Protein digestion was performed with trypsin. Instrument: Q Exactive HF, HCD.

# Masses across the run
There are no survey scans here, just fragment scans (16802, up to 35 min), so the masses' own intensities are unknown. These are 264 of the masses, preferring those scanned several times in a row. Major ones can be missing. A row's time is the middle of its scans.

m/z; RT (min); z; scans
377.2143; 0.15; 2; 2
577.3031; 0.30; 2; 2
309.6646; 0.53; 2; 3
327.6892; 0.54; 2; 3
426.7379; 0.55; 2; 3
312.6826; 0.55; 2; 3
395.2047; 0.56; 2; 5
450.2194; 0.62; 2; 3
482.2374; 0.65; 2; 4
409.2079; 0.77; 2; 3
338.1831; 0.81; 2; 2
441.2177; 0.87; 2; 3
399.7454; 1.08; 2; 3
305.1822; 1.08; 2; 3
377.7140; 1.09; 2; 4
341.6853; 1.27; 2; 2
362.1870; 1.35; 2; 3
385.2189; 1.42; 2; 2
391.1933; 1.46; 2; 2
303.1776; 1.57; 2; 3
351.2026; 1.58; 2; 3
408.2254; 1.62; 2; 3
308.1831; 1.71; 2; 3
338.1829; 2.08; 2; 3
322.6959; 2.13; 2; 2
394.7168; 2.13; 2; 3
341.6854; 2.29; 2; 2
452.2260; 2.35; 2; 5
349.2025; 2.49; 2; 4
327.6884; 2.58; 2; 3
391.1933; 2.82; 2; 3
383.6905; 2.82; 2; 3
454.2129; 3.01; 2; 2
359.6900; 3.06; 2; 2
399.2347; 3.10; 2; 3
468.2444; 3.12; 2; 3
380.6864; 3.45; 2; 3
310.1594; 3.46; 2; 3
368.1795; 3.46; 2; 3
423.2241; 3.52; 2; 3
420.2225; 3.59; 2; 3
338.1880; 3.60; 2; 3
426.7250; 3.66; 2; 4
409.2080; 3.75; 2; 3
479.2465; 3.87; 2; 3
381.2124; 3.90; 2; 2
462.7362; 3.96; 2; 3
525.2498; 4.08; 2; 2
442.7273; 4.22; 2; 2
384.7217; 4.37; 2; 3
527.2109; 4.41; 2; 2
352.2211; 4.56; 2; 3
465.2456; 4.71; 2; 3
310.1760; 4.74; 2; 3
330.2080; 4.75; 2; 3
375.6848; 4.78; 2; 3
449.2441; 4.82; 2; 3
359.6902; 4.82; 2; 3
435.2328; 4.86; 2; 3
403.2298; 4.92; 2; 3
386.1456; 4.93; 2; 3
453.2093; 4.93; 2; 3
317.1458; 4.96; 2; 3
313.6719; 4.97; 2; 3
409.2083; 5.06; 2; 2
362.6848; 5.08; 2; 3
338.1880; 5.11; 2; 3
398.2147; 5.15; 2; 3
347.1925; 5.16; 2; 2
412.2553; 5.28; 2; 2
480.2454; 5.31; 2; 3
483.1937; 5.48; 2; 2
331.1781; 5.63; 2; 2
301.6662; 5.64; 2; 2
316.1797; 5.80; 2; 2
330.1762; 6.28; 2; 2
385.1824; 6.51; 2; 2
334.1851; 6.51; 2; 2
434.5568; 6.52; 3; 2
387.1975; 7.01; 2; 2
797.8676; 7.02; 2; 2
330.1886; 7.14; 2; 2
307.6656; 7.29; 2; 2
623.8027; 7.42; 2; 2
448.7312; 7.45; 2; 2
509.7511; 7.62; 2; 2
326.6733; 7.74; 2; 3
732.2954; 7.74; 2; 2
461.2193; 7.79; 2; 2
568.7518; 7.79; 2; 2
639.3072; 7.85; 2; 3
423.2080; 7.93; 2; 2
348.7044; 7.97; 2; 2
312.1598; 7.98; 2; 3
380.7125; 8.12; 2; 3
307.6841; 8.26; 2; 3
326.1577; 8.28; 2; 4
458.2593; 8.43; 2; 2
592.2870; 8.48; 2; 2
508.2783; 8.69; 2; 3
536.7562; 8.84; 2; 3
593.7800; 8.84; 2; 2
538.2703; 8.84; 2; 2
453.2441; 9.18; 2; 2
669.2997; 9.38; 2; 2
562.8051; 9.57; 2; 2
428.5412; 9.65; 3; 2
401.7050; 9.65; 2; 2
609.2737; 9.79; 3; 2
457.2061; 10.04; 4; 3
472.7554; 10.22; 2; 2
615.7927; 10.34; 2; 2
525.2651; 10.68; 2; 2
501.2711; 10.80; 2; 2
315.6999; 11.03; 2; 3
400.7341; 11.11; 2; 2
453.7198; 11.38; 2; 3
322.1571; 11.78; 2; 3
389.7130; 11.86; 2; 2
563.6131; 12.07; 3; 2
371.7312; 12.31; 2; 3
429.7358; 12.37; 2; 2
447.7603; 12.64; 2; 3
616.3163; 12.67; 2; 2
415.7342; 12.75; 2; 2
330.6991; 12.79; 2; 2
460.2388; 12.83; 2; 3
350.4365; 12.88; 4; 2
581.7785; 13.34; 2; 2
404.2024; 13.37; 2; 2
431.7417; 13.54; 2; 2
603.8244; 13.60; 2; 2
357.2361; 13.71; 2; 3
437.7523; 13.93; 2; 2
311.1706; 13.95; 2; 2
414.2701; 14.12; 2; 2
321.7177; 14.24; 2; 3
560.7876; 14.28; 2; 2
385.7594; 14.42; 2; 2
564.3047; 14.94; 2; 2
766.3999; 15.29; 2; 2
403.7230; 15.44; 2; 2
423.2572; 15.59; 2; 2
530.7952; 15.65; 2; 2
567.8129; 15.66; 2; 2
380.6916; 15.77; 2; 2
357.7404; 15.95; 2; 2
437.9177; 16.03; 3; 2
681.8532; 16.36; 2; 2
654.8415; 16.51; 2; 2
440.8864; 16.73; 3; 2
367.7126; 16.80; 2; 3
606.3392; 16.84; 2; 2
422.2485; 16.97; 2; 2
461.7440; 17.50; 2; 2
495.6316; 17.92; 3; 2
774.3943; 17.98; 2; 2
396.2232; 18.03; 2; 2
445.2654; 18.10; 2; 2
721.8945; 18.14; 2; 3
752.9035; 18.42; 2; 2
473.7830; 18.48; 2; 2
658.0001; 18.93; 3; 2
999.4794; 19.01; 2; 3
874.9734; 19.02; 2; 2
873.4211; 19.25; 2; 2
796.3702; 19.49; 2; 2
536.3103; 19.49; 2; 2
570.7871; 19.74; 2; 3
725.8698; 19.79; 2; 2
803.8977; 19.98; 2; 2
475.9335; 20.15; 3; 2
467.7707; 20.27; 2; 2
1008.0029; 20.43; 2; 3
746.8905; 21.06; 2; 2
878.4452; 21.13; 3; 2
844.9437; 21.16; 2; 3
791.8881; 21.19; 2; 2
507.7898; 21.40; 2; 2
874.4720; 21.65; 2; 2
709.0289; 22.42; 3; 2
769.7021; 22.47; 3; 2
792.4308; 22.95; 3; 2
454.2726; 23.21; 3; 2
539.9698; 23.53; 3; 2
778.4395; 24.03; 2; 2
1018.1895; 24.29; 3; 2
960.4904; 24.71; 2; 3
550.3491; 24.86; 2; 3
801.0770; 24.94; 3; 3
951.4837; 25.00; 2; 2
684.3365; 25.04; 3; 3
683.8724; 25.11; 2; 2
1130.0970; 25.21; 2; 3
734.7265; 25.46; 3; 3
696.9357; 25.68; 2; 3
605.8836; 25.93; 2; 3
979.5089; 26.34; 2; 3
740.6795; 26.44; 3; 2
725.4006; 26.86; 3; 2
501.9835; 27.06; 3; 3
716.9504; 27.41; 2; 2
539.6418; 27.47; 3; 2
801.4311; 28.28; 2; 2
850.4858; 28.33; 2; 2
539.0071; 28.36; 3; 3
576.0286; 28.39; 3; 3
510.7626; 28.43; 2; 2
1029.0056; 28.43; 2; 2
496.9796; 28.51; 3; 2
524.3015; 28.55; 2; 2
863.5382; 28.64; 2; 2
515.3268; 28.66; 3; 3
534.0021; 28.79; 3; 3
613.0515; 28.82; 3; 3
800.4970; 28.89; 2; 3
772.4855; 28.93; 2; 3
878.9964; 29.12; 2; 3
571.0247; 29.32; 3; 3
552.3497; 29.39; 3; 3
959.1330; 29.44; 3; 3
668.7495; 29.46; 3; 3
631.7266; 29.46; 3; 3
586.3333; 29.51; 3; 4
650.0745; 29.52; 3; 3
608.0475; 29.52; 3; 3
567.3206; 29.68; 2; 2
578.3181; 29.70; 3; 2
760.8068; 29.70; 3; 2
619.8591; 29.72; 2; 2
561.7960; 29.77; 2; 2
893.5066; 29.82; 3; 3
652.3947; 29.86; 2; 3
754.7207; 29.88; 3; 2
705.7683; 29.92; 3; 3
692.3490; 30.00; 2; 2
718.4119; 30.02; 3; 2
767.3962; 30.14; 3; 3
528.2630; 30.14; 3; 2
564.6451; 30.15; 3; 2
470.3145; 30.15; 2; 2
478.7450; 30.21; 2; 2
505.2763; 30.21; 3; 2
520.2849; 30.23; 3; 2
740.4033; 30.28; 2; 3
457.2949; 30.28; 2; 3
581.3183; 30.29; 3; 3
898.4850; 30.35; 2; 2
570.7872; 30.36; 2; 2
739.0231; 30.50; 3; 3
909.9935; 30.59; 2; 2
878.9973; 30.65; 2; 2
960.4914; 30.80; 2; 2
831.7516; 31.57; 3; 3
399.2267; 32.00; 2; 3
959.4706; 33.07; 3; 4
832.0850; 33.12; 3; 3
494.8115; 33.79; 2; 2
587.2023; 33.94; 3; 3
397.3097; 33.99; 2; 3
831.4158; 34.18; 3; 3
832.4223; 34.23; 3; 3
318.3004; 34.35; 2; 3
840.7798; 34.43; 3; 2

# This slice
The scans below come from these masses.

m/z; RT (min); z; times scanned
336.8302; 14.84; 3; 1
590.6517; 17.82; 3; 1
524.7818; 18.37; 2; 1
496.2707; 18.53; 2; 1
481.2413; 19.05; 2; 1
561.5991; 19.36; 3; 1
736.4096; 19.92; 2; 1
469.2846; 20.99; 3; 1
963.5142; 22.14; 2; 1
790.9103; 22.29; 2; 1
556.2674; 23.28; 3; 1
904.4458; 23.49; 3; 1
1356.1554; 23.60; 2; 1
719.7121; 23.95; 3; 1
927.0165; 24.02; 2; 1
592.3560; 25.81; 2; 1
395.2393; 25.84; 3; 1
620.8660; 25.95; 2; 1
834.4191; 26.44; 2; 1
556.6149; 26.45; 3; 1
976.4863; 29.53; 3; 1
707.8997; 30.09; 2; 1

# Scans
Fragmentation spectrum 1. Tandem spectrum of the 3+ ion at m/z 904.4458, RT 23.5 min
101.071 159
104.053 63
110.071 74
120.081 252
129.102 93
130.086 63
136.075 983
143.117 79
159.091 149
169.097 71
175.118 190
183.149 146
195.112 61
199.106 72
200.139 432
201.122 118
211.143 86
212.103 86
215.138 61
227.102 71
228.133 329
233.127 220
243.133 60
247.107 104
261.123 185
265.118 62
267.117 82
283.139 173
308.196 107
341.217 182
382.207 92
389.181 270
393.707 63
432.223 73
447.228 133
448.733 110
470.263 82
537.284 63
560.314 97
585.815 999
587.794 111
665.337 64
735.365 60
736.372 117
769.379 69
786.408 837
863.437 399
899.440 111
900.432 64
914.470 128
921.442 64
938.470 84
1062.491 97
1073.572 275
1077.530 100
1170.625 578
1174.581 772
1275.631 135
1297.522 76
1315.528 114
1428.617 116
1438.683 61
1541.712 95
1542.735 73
Best match: NLLENPAWYTAYTPYQPEISQGR
Reliability: good
Annotated peaks:
101.071 → imm Q
136.075 → imm Y
159.091 → imm W
169.097 → int. PA
175.118 → y1
199.106 → int. TP
200.139 → a2
201.122 → int. IS
212.103 → int. NP
215.138 → int. LE-CO
227.102 → int. PE
228.133 → b2
233.127 → int. PY-CO
243.133 → int. LE
247.107 → int. YT-H2O
261.123 → int. PY
265.118 → int. YT
283.139 → int. NPA
341.217 → b3
389.181 → int. PYQ
393.707 → y7 2+
447.228 → y4
448.733 → y8-H2O 2+
470.263 → b4
560.314 → y5
587.794 → y10 2+
735.365 → b7-NH3
769.379 → y7-NH3
786.408 → y7
914.470 → y8
921.442 → b8-NH3
938.470 → b8
1077.530 → y9
1174.581 → y10
1275.631 → y11
1438.683 → y12

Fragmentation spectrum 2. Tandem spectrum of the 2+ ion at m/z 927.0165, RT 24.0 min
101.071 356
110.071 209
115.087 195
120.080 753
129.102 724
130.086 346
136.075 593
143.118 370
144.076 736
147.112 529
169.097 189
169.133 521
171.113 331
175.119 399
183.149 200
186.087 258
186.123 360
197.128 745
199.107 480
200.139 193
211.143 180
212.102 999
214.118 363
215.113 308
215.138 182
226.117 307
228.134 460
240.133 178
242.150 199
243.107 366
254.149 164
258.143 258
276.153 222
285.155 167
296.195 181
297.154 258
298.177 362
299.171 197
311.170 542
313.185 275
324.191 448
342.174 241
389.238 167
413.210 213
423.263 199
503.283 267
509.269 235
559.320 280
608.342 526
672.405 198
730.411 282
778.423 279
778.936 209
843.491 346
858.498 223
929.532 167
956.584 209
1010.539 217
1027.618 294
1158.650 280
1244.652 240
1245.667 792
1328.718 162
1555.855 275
Best match: VPTPNVSMAILNLNLEK
Reliability: good
Annotated peaks:
129.102 → y1-H2O
130.086 → y1-NH3
147.112 → y1
169.133 → a2
197.128 → b2
258.143 → y2-H2O
276.153 → y2
298.177 → b3
311.170 → int. PNV
342.174 → int. NLN
389.238 → y3
503.283 → y4
509.269 → b5
608.342 → b6
730.411 → y6
778.423 → y14 2+
843.491 → y7
956.584 → y8
1010.539 → b10
1027.618 → y9
1158.650 → y10
1245.667 → y11
1555.855 → y14

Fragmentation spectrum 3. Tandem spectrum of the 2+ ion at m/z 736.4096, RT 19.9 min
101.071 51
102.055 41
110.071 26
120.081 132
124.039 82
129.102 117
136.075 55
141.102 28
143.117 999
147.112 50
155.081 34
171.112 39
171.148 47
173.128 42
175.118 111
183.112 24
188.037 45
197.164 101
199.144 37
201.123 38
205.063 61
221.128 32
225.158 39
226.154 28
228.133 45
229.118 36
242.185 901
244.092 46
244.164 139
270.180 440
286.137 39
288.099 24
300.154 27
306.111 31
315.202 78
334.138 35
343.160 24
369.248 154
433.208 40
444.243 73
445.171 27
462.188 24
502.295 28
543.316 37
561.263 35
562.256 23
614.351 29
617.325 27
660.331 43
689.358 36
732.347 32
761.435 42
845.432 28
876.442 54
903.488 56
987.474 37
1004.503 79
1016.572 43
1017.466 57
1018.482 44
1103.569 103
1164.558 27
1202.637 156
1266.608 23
Best match: [Carbamidomethyl]-LVVVQDFAVEAPK
Reliability: good
Annotated peaks:
101.071 → imm Q
102.055 → imm E
120.081 → imm F
129.102 → y1-H2O
143.117 → a1
147.112 → y1
171.112 → b1
171.148 → int. VV-CO
199.144 → int. VV
201.123 → int. VE-CO
226.154 → y2-H2O
228.133 → int. VQ
229.118 → int. VE
242.185 → a2
244.092 → int. QD
244.164 → y2
270.180 → b2
300.154 → int. AVE
315.202 → y3
334.138 → int. DFA
343.160 → int. VQD
369.248 → b3
433.208 → int. DFAV
444.243 → y4
543.316 → y5
614.351 → y6
876.442 → y8
987.474 → y9-NH3
1004.503 → y9
1103.569 → y10
1202.637 → y11

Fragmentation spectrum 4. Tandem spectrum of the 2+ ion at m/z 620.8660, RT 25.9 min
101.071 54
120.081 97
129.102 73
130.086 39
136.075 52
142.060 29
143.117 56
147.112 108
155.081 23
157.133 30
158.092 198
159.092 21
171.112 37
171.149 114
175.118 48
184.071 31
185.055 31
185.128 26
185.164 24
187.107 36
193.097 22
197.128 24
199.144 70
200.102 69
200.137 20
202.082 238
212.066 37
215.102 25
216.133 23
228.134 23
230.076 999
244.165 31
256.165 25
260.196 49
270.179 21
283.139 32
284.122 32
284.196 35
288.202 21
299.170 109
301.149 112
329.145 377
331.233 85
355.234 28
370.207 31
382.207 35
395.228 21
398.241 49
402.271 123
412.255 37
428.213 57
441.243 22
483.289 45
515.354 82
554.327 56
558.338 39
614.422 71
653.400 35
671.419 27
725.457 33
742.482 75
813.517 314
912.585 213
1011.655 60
Best match: [Carbamidomethyl]-GDVVAQVIAALK
Reliability: fair
Annotated peaks:
101.071 → imm Q
129.102 → y1-H2O
130.086 → y1-NH3
143.117 → int. VA-CO
147.112 → y1
157.133 → int. IA-CO
171.112 → int. VA
171.149 → int. VV-CO
185.128 → int. IA
187.107 → int. DV-CO
199.144 → int. VV
200.102 → int. AQ
200.137 → int. QV-CO
202.082 → a2
212.066 → b2-H2O
215.102 → int. DV
228.134 → int. QV
230.076 → b2
256.165 → int. IAA
260.196 → y2
270.179 → int. VVA
284.196 → int. VIA
299.170 → int. VAQ
301.149 → a3
329.145 → b3
331.233 → y3
355.234 → int. VIAA
398.241 → int. VVAQ
402.271 → y4
412.255 → int. AQVI
428.213 → b4
515.354 → y5
614.422 → y6
725.457 → y7-NH3
742.482 → y7
813.517 → y8
912.585 → y9
1011.655 → y10

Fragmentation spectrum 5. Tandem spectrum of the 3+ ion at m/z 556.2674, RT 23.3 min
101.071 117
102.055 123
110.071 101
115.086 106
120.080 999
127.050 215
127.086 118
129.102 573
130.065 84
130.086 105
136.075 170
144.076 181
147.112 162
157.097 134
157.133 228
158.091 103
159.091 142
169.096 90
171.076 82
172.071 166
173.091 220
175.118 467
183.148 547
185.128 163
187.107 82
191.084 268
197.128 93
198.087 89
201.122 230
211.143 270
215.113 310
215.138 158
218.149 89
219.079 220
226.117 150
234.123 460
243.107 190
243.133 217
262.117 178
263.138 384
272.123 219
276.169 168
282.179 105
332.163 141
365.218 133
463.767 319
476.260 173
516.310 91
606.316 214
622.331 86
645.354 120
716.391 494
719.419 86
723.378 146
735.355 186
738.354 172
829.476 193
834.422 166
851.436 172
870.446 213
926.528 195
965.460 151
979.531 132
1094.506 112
Best match: VGDLSTEMVEHFFR
Reliability: firm
Annotated peaks:
102.055 → imm E
110.071 → imm H
120.080 → imm F
129.102 → a2
157.097 → b2
158.091 → y1-NH3
175.118 → y1
272.123 → b3
606.316 → y4
735.355 → y5
834.422 → y6
965.460 → y7
1094.506 → y8

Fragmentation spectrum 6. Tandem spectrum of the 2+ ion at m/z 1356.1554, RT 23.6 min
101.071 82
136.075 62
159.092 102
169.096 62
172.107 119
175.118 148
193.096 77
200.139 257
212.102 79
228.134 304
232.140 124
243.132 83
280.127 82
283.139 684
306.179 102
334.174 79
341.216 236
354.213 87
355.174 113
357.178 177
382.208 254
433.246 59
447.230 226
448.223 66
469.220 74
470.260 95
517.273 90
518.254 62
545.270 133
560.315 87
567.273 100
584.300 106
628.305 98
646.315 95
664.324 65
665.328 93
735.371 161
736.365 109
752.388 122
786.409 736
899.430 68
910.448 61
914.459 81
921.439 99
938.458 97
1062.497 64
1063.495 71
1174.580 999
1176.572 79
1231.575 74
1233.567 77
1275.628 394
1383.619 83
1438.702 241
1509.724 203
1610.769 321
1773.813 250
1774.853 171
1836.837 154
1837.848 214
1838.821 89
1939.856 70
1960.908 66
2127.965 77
The same neutral mass as scan 1, in a different charge state and at about the same time. The peaks in common include that scan's y1, y4, y5, y7, y8, y10, y11 and y12.
Best match: NLLENPAWYTAYTPYQPEISQGR
Reliability: firm
Annotated peaks:
101.071 → imm Q
136.075 → imm Y
159.092 → imm W
169.096 → int. PA
175.118 → y1
200.139 → a2
212.102 → int. NP
228.134 → b2
232.140 → y2
243.132 → int. LE
283.139 → int. NPA
341.216 → b3
355.174 → int. PAW
357.178 → int. LEN
447.230 → y4
469.220 → int. NPAW
470.260 → b4
560.315 → y5
567.273 → b5-NH3
584.300 → b5
664.324 → b6-NH3
735.371 → b7-NH3
752.388 → b7
786.409 → y7
914.459 → y8
921.439 → b8-NH3
938.458 → b8
1174.580 → y10
1233.567 → y21-H2O 2+
1275.628 → y11
1438.702 → y12
1509.724 → y13
1610.769 → y14
1773.813 → y15

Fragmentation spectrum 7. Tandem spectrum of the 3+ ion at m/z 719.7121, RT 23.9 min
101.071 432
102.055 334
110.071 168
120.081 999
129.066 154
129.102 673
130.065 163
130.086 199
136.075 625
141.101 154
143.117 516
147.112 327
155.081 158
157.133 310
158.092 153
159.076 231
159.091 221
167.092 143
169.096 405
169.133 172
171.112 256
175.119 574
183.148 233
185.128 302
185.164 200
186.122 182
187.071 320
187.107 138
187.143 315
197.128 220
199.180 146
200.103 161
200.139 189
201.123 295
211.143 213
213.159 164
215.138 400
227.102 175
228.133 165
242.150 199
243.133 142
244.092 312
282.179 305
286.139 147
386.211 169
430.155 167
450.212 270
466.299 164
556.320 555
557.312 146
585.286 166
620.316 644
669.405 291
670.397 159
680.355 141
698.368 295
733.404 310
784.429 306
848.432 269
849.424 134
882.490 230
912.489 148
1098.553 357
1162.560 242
Best match: LTDSPAILAIGEQDLGLQM[Oxidation]R
Reliability: firm
Annotated peaks:
101.071 → imm Q
102.055 → imm E
158.092 → y1-NH3
175.119 → y1
187.143 → a2
197.128 → b2-H2O
215.138 → b2
242.150 → int. AIG
282.179 → int. PAI
286.139 → int. DLG
386.211 → y3-CH4SO
430.155 → int. GEQD
450.212 → y3
466.299 → int. PAILA
556.320 → y5-CH4SO
585.286 → b6
620.316 → y5
669.405 → y6-CH4SO
680.355 → b7-H2O
698.368 → b7
733.404 → y6
784.429 → y7-CH4SO
848.432 → y7
882.490 → b9
912.489 → y8-CH4SO
1098.553 → y10-CH4SO
1162.560 → y10

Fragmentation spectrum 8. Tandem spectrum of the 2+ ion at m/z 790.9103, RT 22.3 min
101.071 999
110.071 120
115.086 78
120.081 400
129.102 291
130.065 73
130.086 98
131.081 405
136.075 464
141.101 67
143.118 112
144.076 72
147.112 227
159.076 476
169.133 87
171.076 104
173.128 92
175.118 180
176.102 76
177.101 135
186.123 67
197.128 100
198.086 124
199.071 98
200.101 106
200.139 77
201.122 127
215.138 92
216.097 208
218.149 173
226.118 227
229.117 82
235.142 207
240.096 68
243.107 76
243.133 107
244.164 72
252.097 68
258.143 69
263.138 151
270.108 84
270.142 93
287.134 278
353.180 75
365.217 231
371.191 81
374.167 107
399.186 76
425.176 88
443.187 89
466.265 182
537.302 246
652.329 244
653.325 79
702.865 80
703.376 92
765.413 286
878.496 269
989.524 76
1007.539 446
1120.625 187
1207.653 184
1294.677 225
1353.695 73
Best match: SAQSSIELLDATFAK
Reliability: firm
Annotated peaks:
101.071 → imm Q
120.081 → imm F
129.102 → y1-H2O
130.086 → y1-NH3
131.081 → a2
147.112 → y1
159.076 → b2
198.086 → int. QS-H2O
200.101 → int. AQ
200.139 → y2-H2O
201.122 → y2-NH3
215.138 → int. IE-CO
216.097 → int. QS
218.149 → y2
229.117 → int. LD
243.133 → int. IE
270.108 → b3-NH3
287.134 → b3
365.217 → y3
374.167 → b4
443.187 → b5-H2O
466.265 → y4
537.302 → y5
652.329 → y6
702.865 → y13-H2O 2+
765.413 → y7
878.496 → y8
989.524 → y9-H2O
1007.539 → y9
1120.625 → y10
1207.653 → y11
1294.677 → y12

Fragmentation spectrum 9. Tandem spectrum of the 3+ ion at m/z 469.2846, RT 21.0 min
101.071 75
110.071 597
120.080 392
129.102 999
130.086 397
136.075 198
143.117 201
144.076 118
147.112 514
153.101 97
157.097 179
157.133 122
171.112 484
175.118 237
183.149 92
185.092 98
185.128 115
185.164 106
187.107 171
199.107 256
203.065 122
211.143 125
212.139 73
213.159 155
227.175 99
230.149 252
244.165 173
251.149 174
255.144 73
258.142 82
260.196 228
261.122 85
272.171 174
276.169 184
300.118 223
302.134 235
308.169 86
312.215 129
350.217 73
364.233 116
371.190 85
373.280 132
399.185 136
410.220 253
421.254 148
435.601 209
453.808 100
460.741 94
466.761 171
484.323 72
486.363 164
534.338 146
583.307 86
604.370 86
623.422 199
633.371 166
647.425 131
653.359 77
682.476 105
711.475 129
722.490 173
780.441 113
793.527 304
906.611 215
Best match: TPSDVLAVHLLLK
Reliability: firm
Annotated peaks:
110.071 → imm H
129.102 → y1-H2O
130.086 → y1-NH3
147.112 → y1
171.112 → a2
199.107 → b2
258.142 → a3
260.196 → y2
300.118 → int. PSD
302.134 → int. SDV
308.169 → int. AVH
312.215 → y5 2+
350.217 → int. VHL
364.233 → int. HLL
373.280 → y3
399.185 → int. PSDV
421.254 → int. LAVH
435.601 → y12 3+
453.808 → y8 2+
460.741 → b9 2+
486.363 → y4
583.307 → int. PSDVLA
604.370 → y11 2+
623.422 → y5
722.490 → y6
793.527 → y7
906.611 → y8

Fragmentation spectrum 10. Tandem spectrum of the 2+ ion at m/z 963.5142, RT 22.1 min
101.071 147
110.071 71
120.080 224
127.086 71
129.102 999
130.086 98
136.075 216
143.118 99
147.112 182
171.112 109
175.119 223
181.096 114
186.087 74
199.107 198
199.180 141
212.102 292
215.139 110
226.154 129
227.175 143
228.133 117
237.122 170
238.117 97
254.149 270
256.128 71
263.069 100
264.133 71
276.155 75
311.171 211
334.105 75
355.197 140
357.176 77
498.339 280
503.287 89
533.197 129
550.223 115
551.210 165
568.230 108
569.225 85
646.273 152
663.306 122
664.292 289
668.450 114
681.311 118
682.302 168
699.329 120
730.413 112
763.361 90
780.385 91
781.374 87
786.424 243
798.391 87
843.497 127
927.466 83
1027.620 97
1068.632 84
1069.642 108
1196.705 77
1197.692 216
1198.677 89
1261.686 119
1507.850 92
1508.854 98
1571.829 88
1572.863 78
Best match: [Carbamidomethyl]-VPTPNVSM[Oxidation]AILNLNLEK
Reliability: speculative
Annotated peaks:
129.102 → a1
130.086 → y1-NH3
147.112 → y1
226.154 → a2
254.149 → b2
276.155 → y2
311.171 → int. PNV
355.197 → b3
357.176 → int. NLE
503.287 → y4
730.413 → y6
786.424 → y14 2+
843.497 → y7
1027.620 → y9
1261.686 → y11
1507.850 → y14-CH4SO
1508.854 → y14-CH4SO iso1
1571.829 → y14

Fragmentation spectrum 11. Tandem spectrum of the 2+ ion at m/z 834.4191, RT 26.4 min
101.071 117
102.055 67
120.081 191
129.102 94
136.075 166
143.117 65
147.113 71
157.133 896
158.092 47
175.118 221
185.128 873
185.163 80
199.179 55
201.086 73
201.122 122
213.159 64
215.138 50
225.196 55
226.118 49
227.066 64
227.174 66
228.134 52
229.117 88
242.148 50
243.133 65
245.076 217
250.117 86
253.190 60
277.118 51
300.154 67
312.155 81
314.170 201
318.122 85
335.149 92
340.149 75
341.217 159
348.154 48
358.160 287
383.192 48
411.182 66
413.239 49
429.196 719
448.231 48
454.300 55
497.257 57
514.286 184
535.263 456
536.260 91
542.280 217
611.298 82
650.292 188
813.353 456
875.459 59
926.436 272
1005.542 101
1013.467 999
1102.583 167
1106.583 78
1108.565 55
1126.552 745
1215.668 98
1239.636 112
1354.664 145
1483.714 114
Best match: AIEDIISLYDSIC[Carbamidomethyl]R
Reliability: firm
Annotated peaks:
102.055 → imm E
136.075 → imm Y
157.133 → a2
158.092 → y1-NH3
175.118 → y1
185.128 → b2
199.179 → int. II-CO
201.122 → int. IS
215.138 → int. IE-CO
227.066 → int. ED-H2O
227.174 → int. II
229.117 → int. DI
243.133 → int. IE
245.076 → int. ED
314.170 → b3
318.122 → y2-NH3
335.149 → y2
340.149 → int. IED-H2O
358.160 → int. IED
411.182 → b4-H2O
429.196 → b4
448.231 → y3
514.286 → a5
535.263 → y4
542.280 → b5
650.292 → y5
813.353 → y6
926.436 → y7
1013.467 → y8
1126.552 → y9
1239.636 → y10
1354.664 → y11
1483.714 → y12

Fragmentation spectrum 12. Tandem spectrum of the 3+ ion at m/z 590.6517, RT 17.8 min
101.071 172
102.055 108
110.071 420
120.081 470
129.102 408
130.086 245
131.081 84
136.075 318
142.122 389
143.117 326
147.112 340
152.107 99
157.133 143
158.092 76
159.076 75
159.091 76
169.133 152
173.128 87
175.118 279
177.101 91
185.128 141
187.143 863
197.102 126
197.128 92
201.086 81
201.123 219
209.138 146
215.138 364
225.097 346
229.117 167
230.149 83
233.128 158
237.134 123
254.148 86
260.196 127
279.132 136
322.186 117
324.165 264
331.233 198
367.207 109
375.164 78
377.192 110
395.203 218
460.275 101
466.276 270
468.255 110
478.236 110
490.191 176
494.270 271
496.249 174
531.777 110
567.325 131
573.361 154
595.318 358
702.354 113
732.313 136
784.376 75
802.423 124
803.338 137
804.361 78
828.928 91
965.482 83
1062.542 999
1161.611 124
Best match: ITGISHVPYNDLEALK
Reliability: firm
Annotated peaks:
102.055 → imm E
110.071 → imm H
129.102 → y1-H2O
130.086 → y1-NH3
136.075 → imm Y
147.112 → y1
187.143 → a2
197.128 → b2-H2O
215.138 → b2
254.148 → b3-H2O
260.196 → y2
324.165 → int. SHV
331.233 → y3
375.164 → int. PYN
395.203 → int. GISH
460.275 → y4
490.191 → int. PYND
531.777 → y9 2+
573.361 → y5
732.313 → int. PYNDLE
802.423 → y7
828.928 → y15 2+
965.482 → y8
1062.542 → y9
1161.611 → y10

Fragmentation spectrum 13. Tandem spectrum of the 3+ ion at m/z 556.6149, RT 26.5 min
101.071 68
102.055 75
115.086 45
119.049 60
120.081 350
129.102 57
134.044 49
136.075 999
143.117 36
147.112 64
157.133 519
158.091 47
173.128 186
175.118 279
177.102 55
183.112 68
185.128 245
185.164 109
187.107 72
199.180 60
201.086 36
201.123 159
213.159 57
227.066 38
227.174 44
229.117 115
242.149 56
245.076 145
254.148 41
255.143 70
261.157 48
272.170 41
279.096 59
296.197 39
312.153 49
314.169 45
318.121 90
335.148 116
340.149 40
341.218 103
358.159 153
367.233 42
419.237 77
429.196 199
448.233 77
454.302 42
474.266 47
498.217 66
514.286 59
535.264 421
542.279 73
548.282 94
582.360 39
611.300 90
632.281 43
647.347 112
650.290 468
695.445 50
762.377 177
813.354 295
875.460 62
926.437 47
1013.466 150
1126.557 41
The same neutral mass as scan 11, at another charge and at about the same time. The peaks in common include that scan's y2, y3, y4, y5, y6, y7, y8 and y9.
Best match: AIEDIISLYDSIC[Carbamidomethyl]R
Reliability: firm
Annotated peaks:
102.055 → imm E
136.075 → imm Y
157.133 → a2
158.091 → y1-NH3
173.128 → int. IS-CO
175.118 → y1
183.112 → int. IS-H2O
185.128 → b2
199.180 → int. II-CO
201.123 → int. IS
227.066 → int. ED-H2O
227.174 → int. II
229.117 → int. DI
245.076 → int. ED
279.096 → int. YD
314.169 → b3
318.121 → y2-NH3
335.148 → y2
340.149 → int. IED-H2O
358.159 → int. IED
429.196 → b4
448.233 → y3
514.286 → a5
535.264 → y4
542.279 → b5
632.281 → y5-H2O
650.290 → y5
813.354 → y6
926.437 → y7
1013.466 → y8
1126.557 → y9

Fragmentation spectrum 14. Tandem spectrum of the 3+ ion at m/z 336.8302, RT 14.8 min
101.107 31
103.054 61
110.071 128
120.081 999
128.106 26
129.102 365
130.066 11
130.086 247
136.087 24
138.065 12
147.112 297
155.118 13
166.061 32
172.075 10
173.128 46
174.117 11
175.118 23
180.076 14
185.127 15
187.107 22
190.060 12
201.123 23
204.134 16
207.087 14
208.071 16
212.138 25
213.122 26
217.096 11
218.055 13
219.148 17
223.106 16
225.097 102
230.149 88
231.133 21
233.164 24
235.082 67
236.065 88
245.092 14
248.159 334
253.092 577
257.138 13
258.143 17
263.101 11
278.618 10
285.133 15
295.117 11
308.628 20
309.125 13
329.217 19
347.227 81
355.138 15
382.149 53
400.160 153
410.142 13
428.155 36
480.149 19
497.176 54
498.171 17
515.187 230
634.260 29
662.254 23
Best match: DHFDFVTK
Reliability: firm
Annotated peaks:
101.107 → imm K
110.071 → imm H
120.081 → imm F
129.102 → y1-H2O
130.086 → y1-NH3
147.112 → y1
173.128 → int. VT-CO
174.117 → y3 2+
201.123 → int. VT
225.097 → a2
230.149 → y2-H2O
231.133 → y2-NH3
235.082 → b2-H2O
248.159 → y2
253.092 → b2
257.138 → int. HF-CO
263.101 → int. FD
285.133 → int. HF
329.217 → y3-H2O
347.227 → y3
382.149 → b3-H2O
400.160 → b3
497.176 → b4-H2O
515.187 → b4
634.260 → a5
662.254 → b5

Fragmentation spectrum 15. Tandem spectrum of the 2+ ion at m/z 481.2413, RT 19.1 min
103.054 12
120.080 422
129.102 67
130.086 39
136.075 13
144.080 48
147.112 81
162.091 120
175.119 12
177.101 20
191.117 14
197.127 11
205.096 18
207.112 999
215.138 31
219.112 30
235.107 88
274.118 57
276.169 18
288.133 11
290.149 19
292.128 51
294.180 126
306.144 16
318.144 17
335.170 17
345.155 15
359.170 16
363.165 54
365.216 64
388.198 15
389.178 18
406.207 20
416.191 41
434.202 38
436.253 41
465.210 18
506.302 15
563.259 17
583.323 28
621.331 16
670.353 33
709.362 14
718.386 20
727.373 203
Best match: SFGSFAAFK
Reliability: firm
Annotated peaks:
120.080 → imm F
129.102 → y1-H2O
130.086 → y1-NH3
147.112 → y1
177.101 → int. FG-CO
191.117 → int. FA-CO
205.096 → int. FG
207.112 → a2
219.112 → int. FA
235.107 → b2
274.118 → b3-H2O
276.169 → y2-H2O
288.133 → int. SFA-H2O
290.149 → int. FAA
292.128 → b3
294.180 → y2
306.144 → int. SFA
363.165 → int. GSFA
365.216 → y3
436.253 → y4
583.323 → y5
670.353 → y6
709.362 → y7-H2O
727.373 → y7

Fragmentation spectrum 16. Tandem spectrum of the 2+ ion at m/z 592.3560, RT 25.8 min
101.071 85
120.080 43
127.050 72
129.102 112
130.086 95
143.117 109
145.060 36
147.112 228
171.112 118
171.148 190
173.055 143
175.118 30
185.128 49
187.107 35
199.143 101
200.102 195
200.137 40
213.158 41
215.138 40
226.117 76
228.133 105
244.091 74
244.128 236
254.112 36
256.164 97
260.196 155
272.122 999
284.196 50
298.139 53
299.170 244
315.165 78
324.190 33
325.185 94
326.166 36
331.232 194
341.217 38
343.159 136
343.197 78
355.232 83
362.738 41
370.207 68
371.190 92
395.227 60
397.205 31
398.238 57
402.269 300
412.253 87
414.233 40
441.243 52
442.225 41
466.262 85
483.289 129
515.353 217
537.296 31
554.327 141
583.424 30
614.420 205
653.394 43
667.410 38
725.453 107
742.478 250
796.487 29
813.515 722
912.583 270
Best match: GDVVAQVIAALK
Reliability: firm
Annotated peaks:
101.071 → imm Q
129.102 → y1-H2O
130.086 → y1-NH3
143.117 → int. VA-CO
145.060 → a2
147.112 → y1
171.112 → int. VA
171.148 → int. VV-CO
173.055 → b2
185.128 → int. IA
199.143 → int. VV
200.102 → int. AQ
200.137 → int. QV-CO
213.158 → int. VI
228.133 → int. QV
244.128 → a3
254.112 → b3-H2O
256.164 → int. IAA
260.196 → y2
272.122 → b3
284.196 → int. VIA
299.170 → int. VAQ
331.232 → y3
341.217 → int. QVI
343.197 → a4
355.232 → int. VIAA
371.190 → b4
398.238 → int. VVAQ
402.269 → y4
412.253 → int. AQVI
414.233 → a5
442.225 → b5
515.353 → y5
614.420 → y6
725.453 → y7-NH3
742.478 → y7
796.487 → y8-NH3
813.515 → y8
912.583 → y9

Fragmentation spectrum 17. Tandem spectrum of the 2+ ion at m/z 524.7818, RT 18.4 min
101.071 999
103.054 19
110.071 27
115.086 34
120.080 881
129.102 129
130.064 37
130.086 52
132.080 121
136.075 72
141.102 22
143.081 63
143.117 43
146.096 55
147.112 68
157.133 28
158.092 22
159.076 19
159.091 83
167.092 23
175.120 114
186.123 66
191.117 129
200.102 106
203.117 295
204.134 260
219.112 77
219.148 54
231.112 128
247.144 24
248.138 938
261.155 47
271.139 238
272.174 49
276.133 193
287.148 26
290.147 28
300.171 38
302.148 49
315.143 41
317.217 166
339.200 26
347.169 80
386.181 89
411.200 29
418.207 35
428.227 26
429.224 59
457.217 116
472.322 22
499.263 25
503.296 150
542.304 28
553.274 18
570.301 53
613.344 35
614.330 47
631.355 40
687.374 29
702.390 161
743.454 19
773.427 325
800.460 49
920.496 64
Best match: [Carbamidomethyl]-AFAAQWLGK
Reliability: good
Annotated peaks:
101.071 → a1
115.086 → int. AA-CO
120.080 → imm F
129.102 → y1-H2O
130.086 → y1-NH3
143.081 → int. AA
147.112 → y1
159.091 → imm W
186.123 → y2-H2O
191.117 → int. FA-CO
200.102 → int. AQ
204.134 → y2
219.112 → int. FA
248.138 → a2
271.139 → int. AAQ
272.174 → int. WL-CO
276.133 → b2
287.148 → int. QW-CO
290.147 → int. FAA
300.171 → int. WL
315.143 → int. QW
317.217 → y3
347.169 → b3
386.181 → int. AQW
418.207 → b4
428.227 → int. QWL
457.217 → int. AAQW
499.263 → int. AQWL
503.296 → y4
614.330 → y5-NH3
631.355 → y5
702.390 → y6
773.427 → y7
920.496 → y8

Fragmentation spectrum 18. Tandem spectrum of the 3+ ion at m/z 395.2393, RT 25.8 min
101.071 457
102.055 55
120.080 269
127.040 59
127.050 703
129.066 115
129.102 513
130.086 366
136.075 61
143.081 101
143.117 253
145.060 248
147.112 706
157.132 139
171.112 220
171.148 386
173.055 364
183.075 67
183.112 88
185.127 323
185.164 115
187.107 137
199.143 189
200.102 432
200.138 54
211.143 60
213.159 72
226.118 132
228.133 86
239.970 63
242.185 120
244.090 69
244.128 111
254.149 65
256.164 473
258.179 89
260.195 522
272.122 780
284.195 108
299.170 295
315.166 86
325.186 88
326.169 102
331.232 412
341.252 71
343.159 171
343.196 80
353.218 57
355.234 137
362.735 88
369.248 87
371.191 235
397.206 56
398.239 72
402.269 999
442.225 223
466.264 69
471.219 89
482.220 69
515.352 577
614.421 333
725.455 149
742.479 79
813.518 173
The same neutral mass as scan 16, in a different charge state and at about the same time. Recurring here: that scan's y1, y2, y3, y4, y5, y6, y7 and y8.
Best match: GDVVAQVIAALK
Reliability: firm
Annotated peaks:
101.071 → imm Q
129.102 → y1-H2O
130.086 → y1-NH3
143.081 → int. AA
143.117 → int. VA-CO
145.060 → a2
147.112 → y1
157.132 → int. IA-CO
171.112 → int. VA
171.148 → int. VV-CO
173.055 → b2
185.127 → int. IA
185.164 → int. VI-CO
199.143 → int. VV
200.102 → int. AQ
200.138 → int. QV-CO
213.159 → int. VI
228.133 → int. QV
242.185 → y2-H2O
244.128 → a3
256.164 → int. IAA
258.179 → y5 2+
260.195 → y2
272.122 → b3
284.195 → int. VIA
299.170 → int. VAQ
331.232 → y3
343.196 → a4
355.234 → int. VIAA
369.248 → int. IAAL
371.191 → b4
398.239 → int. VVAQ
402.269 → y4
442.225 → b5
515.352 → y5
614.421 → y6
725.455 → y7-NH3
742.479 → y7
813.518 → y8

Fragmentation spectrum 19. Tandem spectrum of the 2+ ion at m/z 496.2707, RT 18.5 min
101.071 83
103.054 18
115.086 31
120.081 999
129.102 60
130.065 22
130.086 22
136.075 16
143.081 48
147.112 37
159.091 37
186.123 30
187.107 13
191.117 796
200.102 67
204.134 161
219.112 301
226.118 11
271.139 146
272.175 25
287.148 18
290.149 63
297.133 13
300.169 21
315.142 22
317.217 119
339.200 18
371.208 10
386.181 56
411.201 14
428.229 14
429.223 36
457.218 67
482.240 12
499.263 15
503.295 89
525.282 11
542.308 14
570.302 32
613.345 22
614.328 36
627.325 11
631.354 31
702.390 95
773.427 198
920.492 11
Compared with scan 17, this peptide measures about 57.02 Da lighter. Recurring here: scan 17's y1, y2, y3, y4, y5, y6, y7 and y8. Moved by the same mass: that scan's b2 to 219.112, b3 to 290.149.
Best match: AFAAQWLGK
Reliability: firm
Annotated peaks:
101.071 → imm Q
115.086 → int. AA-CO
120.081 → imm F
129.102 → y1-H2O
130.086 → y1-NH3
143.081 → int. AA
147.112 → y1
159.091 → imm W
186.123 → y2-H2O
187.107 → y2-NH3
191.117 → a2
200.102 → int. AQ
204.134 → y2
219.112 → b2
271.139 → int. AAQ
272.175 → int. WL-CO
287.148 → int. QW-CO
290.149 → b3
300.169 → int. WL
315.142 → int. QW
317.217 → y3
386.181 → int. AQW
428.229 → int. QWL
457.218 → int. AAQW
499.263 → int. AQWL
503.295 → y4
614.328 → y5-NH3
631.354 → y5
702.390 → y6
773.427 → y7
920.492 → y8

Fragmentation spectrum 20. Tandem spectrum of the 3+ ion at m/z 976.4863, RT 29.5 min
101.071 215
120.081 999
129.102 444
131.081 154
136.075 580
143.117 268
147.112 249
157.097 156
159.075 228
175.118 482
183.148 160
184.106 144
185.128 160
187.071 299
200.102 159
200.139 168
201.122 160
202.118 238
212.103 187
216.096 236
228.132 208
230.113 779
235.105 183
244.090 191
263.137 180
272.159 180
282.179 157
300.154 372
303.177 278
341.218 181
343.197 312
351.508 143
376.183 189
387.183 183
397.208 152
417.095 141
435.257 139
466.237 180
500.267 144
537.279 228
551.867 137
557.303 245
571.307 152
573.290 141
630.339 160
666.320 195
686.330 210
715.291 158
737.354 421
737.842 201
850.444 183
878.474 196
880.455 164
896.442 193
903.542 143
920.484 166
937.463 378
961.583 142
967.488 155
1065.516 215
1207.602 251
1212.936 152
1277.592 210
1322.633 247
Best match: LADSLADPALYQTFVDAAQSIAEAYAGR
Reliability: firm
Annotated peaks:
101.071 → imm Q
120.081 → imm F
136.075 → imm Y
159.075 → int. AD-CO
175.118 → y1
185.128 → b2
187.071 → int. AD
200.102 → int. AQ
201.122 → int. SL
202.118 → int. QT-CO
212.103 → int. QT-H2O
216.096 → int. QS
230.113 → int. QT
235.105 → int. AY
272.159 → a3
282.179 → int. PAL
300.154 → b3
303.177 → y3
387.183 → b4
397.208 → int. LADP
466.237 → y4
500.267 → b5
537.279 → y5
571.307 → b6
666.320 → y6
686.330 → b7
737.354 → y7
850.444 → y8
937.463 → y9
1065.516 → y10
1207.602 → y12
1322.633 → y13

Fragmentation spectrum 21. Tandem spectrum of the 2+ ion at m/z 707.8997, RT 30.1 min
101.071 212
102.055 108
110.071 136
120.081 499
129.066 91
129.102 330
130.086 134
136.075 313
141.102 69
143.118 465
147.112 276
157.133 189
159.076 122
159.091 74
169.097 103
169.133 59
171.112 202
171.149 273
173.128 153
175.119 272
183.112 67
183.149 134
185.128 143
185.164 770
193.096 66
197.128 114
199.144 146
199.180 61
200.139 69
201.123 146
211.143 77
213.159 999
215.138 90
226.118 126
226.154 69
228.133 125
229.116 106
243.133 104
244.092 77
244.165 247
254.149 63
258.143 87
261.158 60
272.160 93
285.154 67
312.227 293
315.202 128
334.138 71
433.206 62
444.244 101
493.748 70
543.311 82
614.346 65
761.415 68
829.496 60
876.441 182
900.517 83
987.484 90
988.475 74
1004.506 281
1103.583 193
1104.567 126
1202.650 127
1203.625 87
Against scan 3, this peptide measures about 57.02 Da lighter. Recurring here: that scan's y3, y4, y5, y6, y8, y9, y10 and y11. Moved by the same mass: scan 3's b2 to 213.159, b3 to 312.227.
Best match: LVVVQDFAVEAPK
Reliability: firm
Annotated peaks:
101.071 → imm Q
102.055 → imm E
120.081 → imm F
129.102 → y1-H2O
130.086 → y1-NH3
141.102 → int. AP-CO
143.118 → int. AV-CO
147.112 → y1
169.097 → int. AP
171.112 → int. AV
171.149 → int. VV-CO
185.164 → a2
199.144 → int. VV
200.139 → int. VQ-CO
201.123 → int. VE-CO
213.159 → b2
226.154 → y2-H2O
228.133 → int. VQ
229.116 → int. VE
244.092 → int. QD
244.165 → y2
312.227 → b3
315.202 → y3
334.138 → int. DFA
433.206 → int. DFAV
444.244 → y4
493.748 → y9-H2O 2+
543.311 → y5
614.346 → y6
761.415 → y7
876.441 → y8
987.484 → y9-NH3
1004.506 → y9
1103.583 → y10
1202.650 → y11

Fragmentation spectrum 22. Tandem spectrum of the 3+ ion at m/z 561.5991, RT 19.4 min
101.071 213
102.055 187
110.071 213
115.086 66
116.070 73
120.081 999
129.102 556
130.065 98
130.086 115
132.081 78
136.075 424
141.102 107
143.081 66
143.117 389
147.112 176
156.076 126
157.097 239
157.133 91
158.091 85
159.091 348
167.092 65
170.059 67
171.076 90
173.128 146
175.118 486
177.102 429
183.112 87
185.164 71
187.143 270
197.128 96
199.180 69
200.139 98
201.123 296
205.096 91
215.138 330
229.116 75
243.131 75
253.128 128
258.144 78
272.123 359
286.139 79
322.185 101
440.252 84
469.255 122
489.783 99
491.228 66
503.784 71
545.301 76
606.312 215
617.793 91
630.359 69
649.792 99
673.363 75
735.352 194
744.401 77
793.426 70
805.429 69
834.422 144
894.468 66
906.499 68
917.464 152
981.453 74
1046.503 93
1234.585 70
Relative to scan 5, the neutral mass is about 16.00 Da heavier. Shared peaks include scan 5's b2, b3, y1, y4, y5 and y6. Moved by the same mass: that scan's y7 to 981.453.
Best match: VGDLSTEM[Oxidation]VEHFFR
Reliability: firm
Annotated peaks:
102.055 → imm E
110.071 → imm H
120.081 → imm F
129.102 → a2
157.097 → b2
158.091 → y1-NH3
175.118 → y1
272.123 → b3
286.139 → int. GDL
322.185 → y2
469.255 → y3
491.228 → y7 2+
606.312 → y4
617.793 → y10-CH4SO 2+
649.792 → y10 2+
735.352 → y5
834.422 → y6
917.464 → y7-CH4SO
981.453 → y7
1046.503 → y8-CH4SO
1234.585 → y10-CH4SO

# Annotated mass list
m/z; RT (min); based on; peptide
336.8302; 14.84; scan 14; DHFDFVTK
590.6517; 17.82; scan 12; ITGISHVPYNDLEALK
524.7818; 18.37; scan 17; [Carbamidomethyl]-AFAAQWLGK
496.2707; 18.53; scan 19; AFAAQWLGK
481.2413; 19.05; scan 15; SFGSFAAFK
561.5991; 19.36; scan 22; VGDLSTEM[Oxidation]VEHFFR
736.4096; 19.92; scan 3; [Carbamidomethyl]-LVVVQDFAVEAPK
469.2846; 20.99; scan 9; TPSDVLAVHLLLK
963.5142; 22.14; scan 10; [Carbamidomethyl]-VPTPNVSM[Oxidation]AILNLNLEK (only a guess)
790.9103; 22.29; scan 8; SAQSSIELLDATFAK
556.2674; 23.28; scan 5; VGDLSTEMVEHFFR
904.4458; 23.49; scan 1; NLLENPAWYTAYTPYQPEISQGR
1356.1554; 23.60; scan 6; NLLENPAWYTAYTPYQPEISQGR
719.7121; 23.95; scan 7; LTDSPAILAIGEQDLGLQM[Oxidation]R
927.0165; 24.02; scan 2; VPTPNVSMAILNLNLEK
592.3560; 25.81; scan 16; GDVVAQVIAALK
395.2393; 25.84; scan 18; GDVVAQVIAALK
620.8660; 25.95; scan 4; [Carbamidomethyl]-GDVVAQVIAALK (uncertain)
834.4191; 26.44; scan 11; AIEDIISLYDSIC[Carbamidomethyl]R
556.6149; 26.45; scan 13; AIEDIISLYDSIC[Carbamidomethyl]R
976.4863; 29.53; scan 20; LADSLADPALYQTFVDAAQSIAEAYAGR
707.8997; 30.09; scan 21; LVVVQDFAVEAPK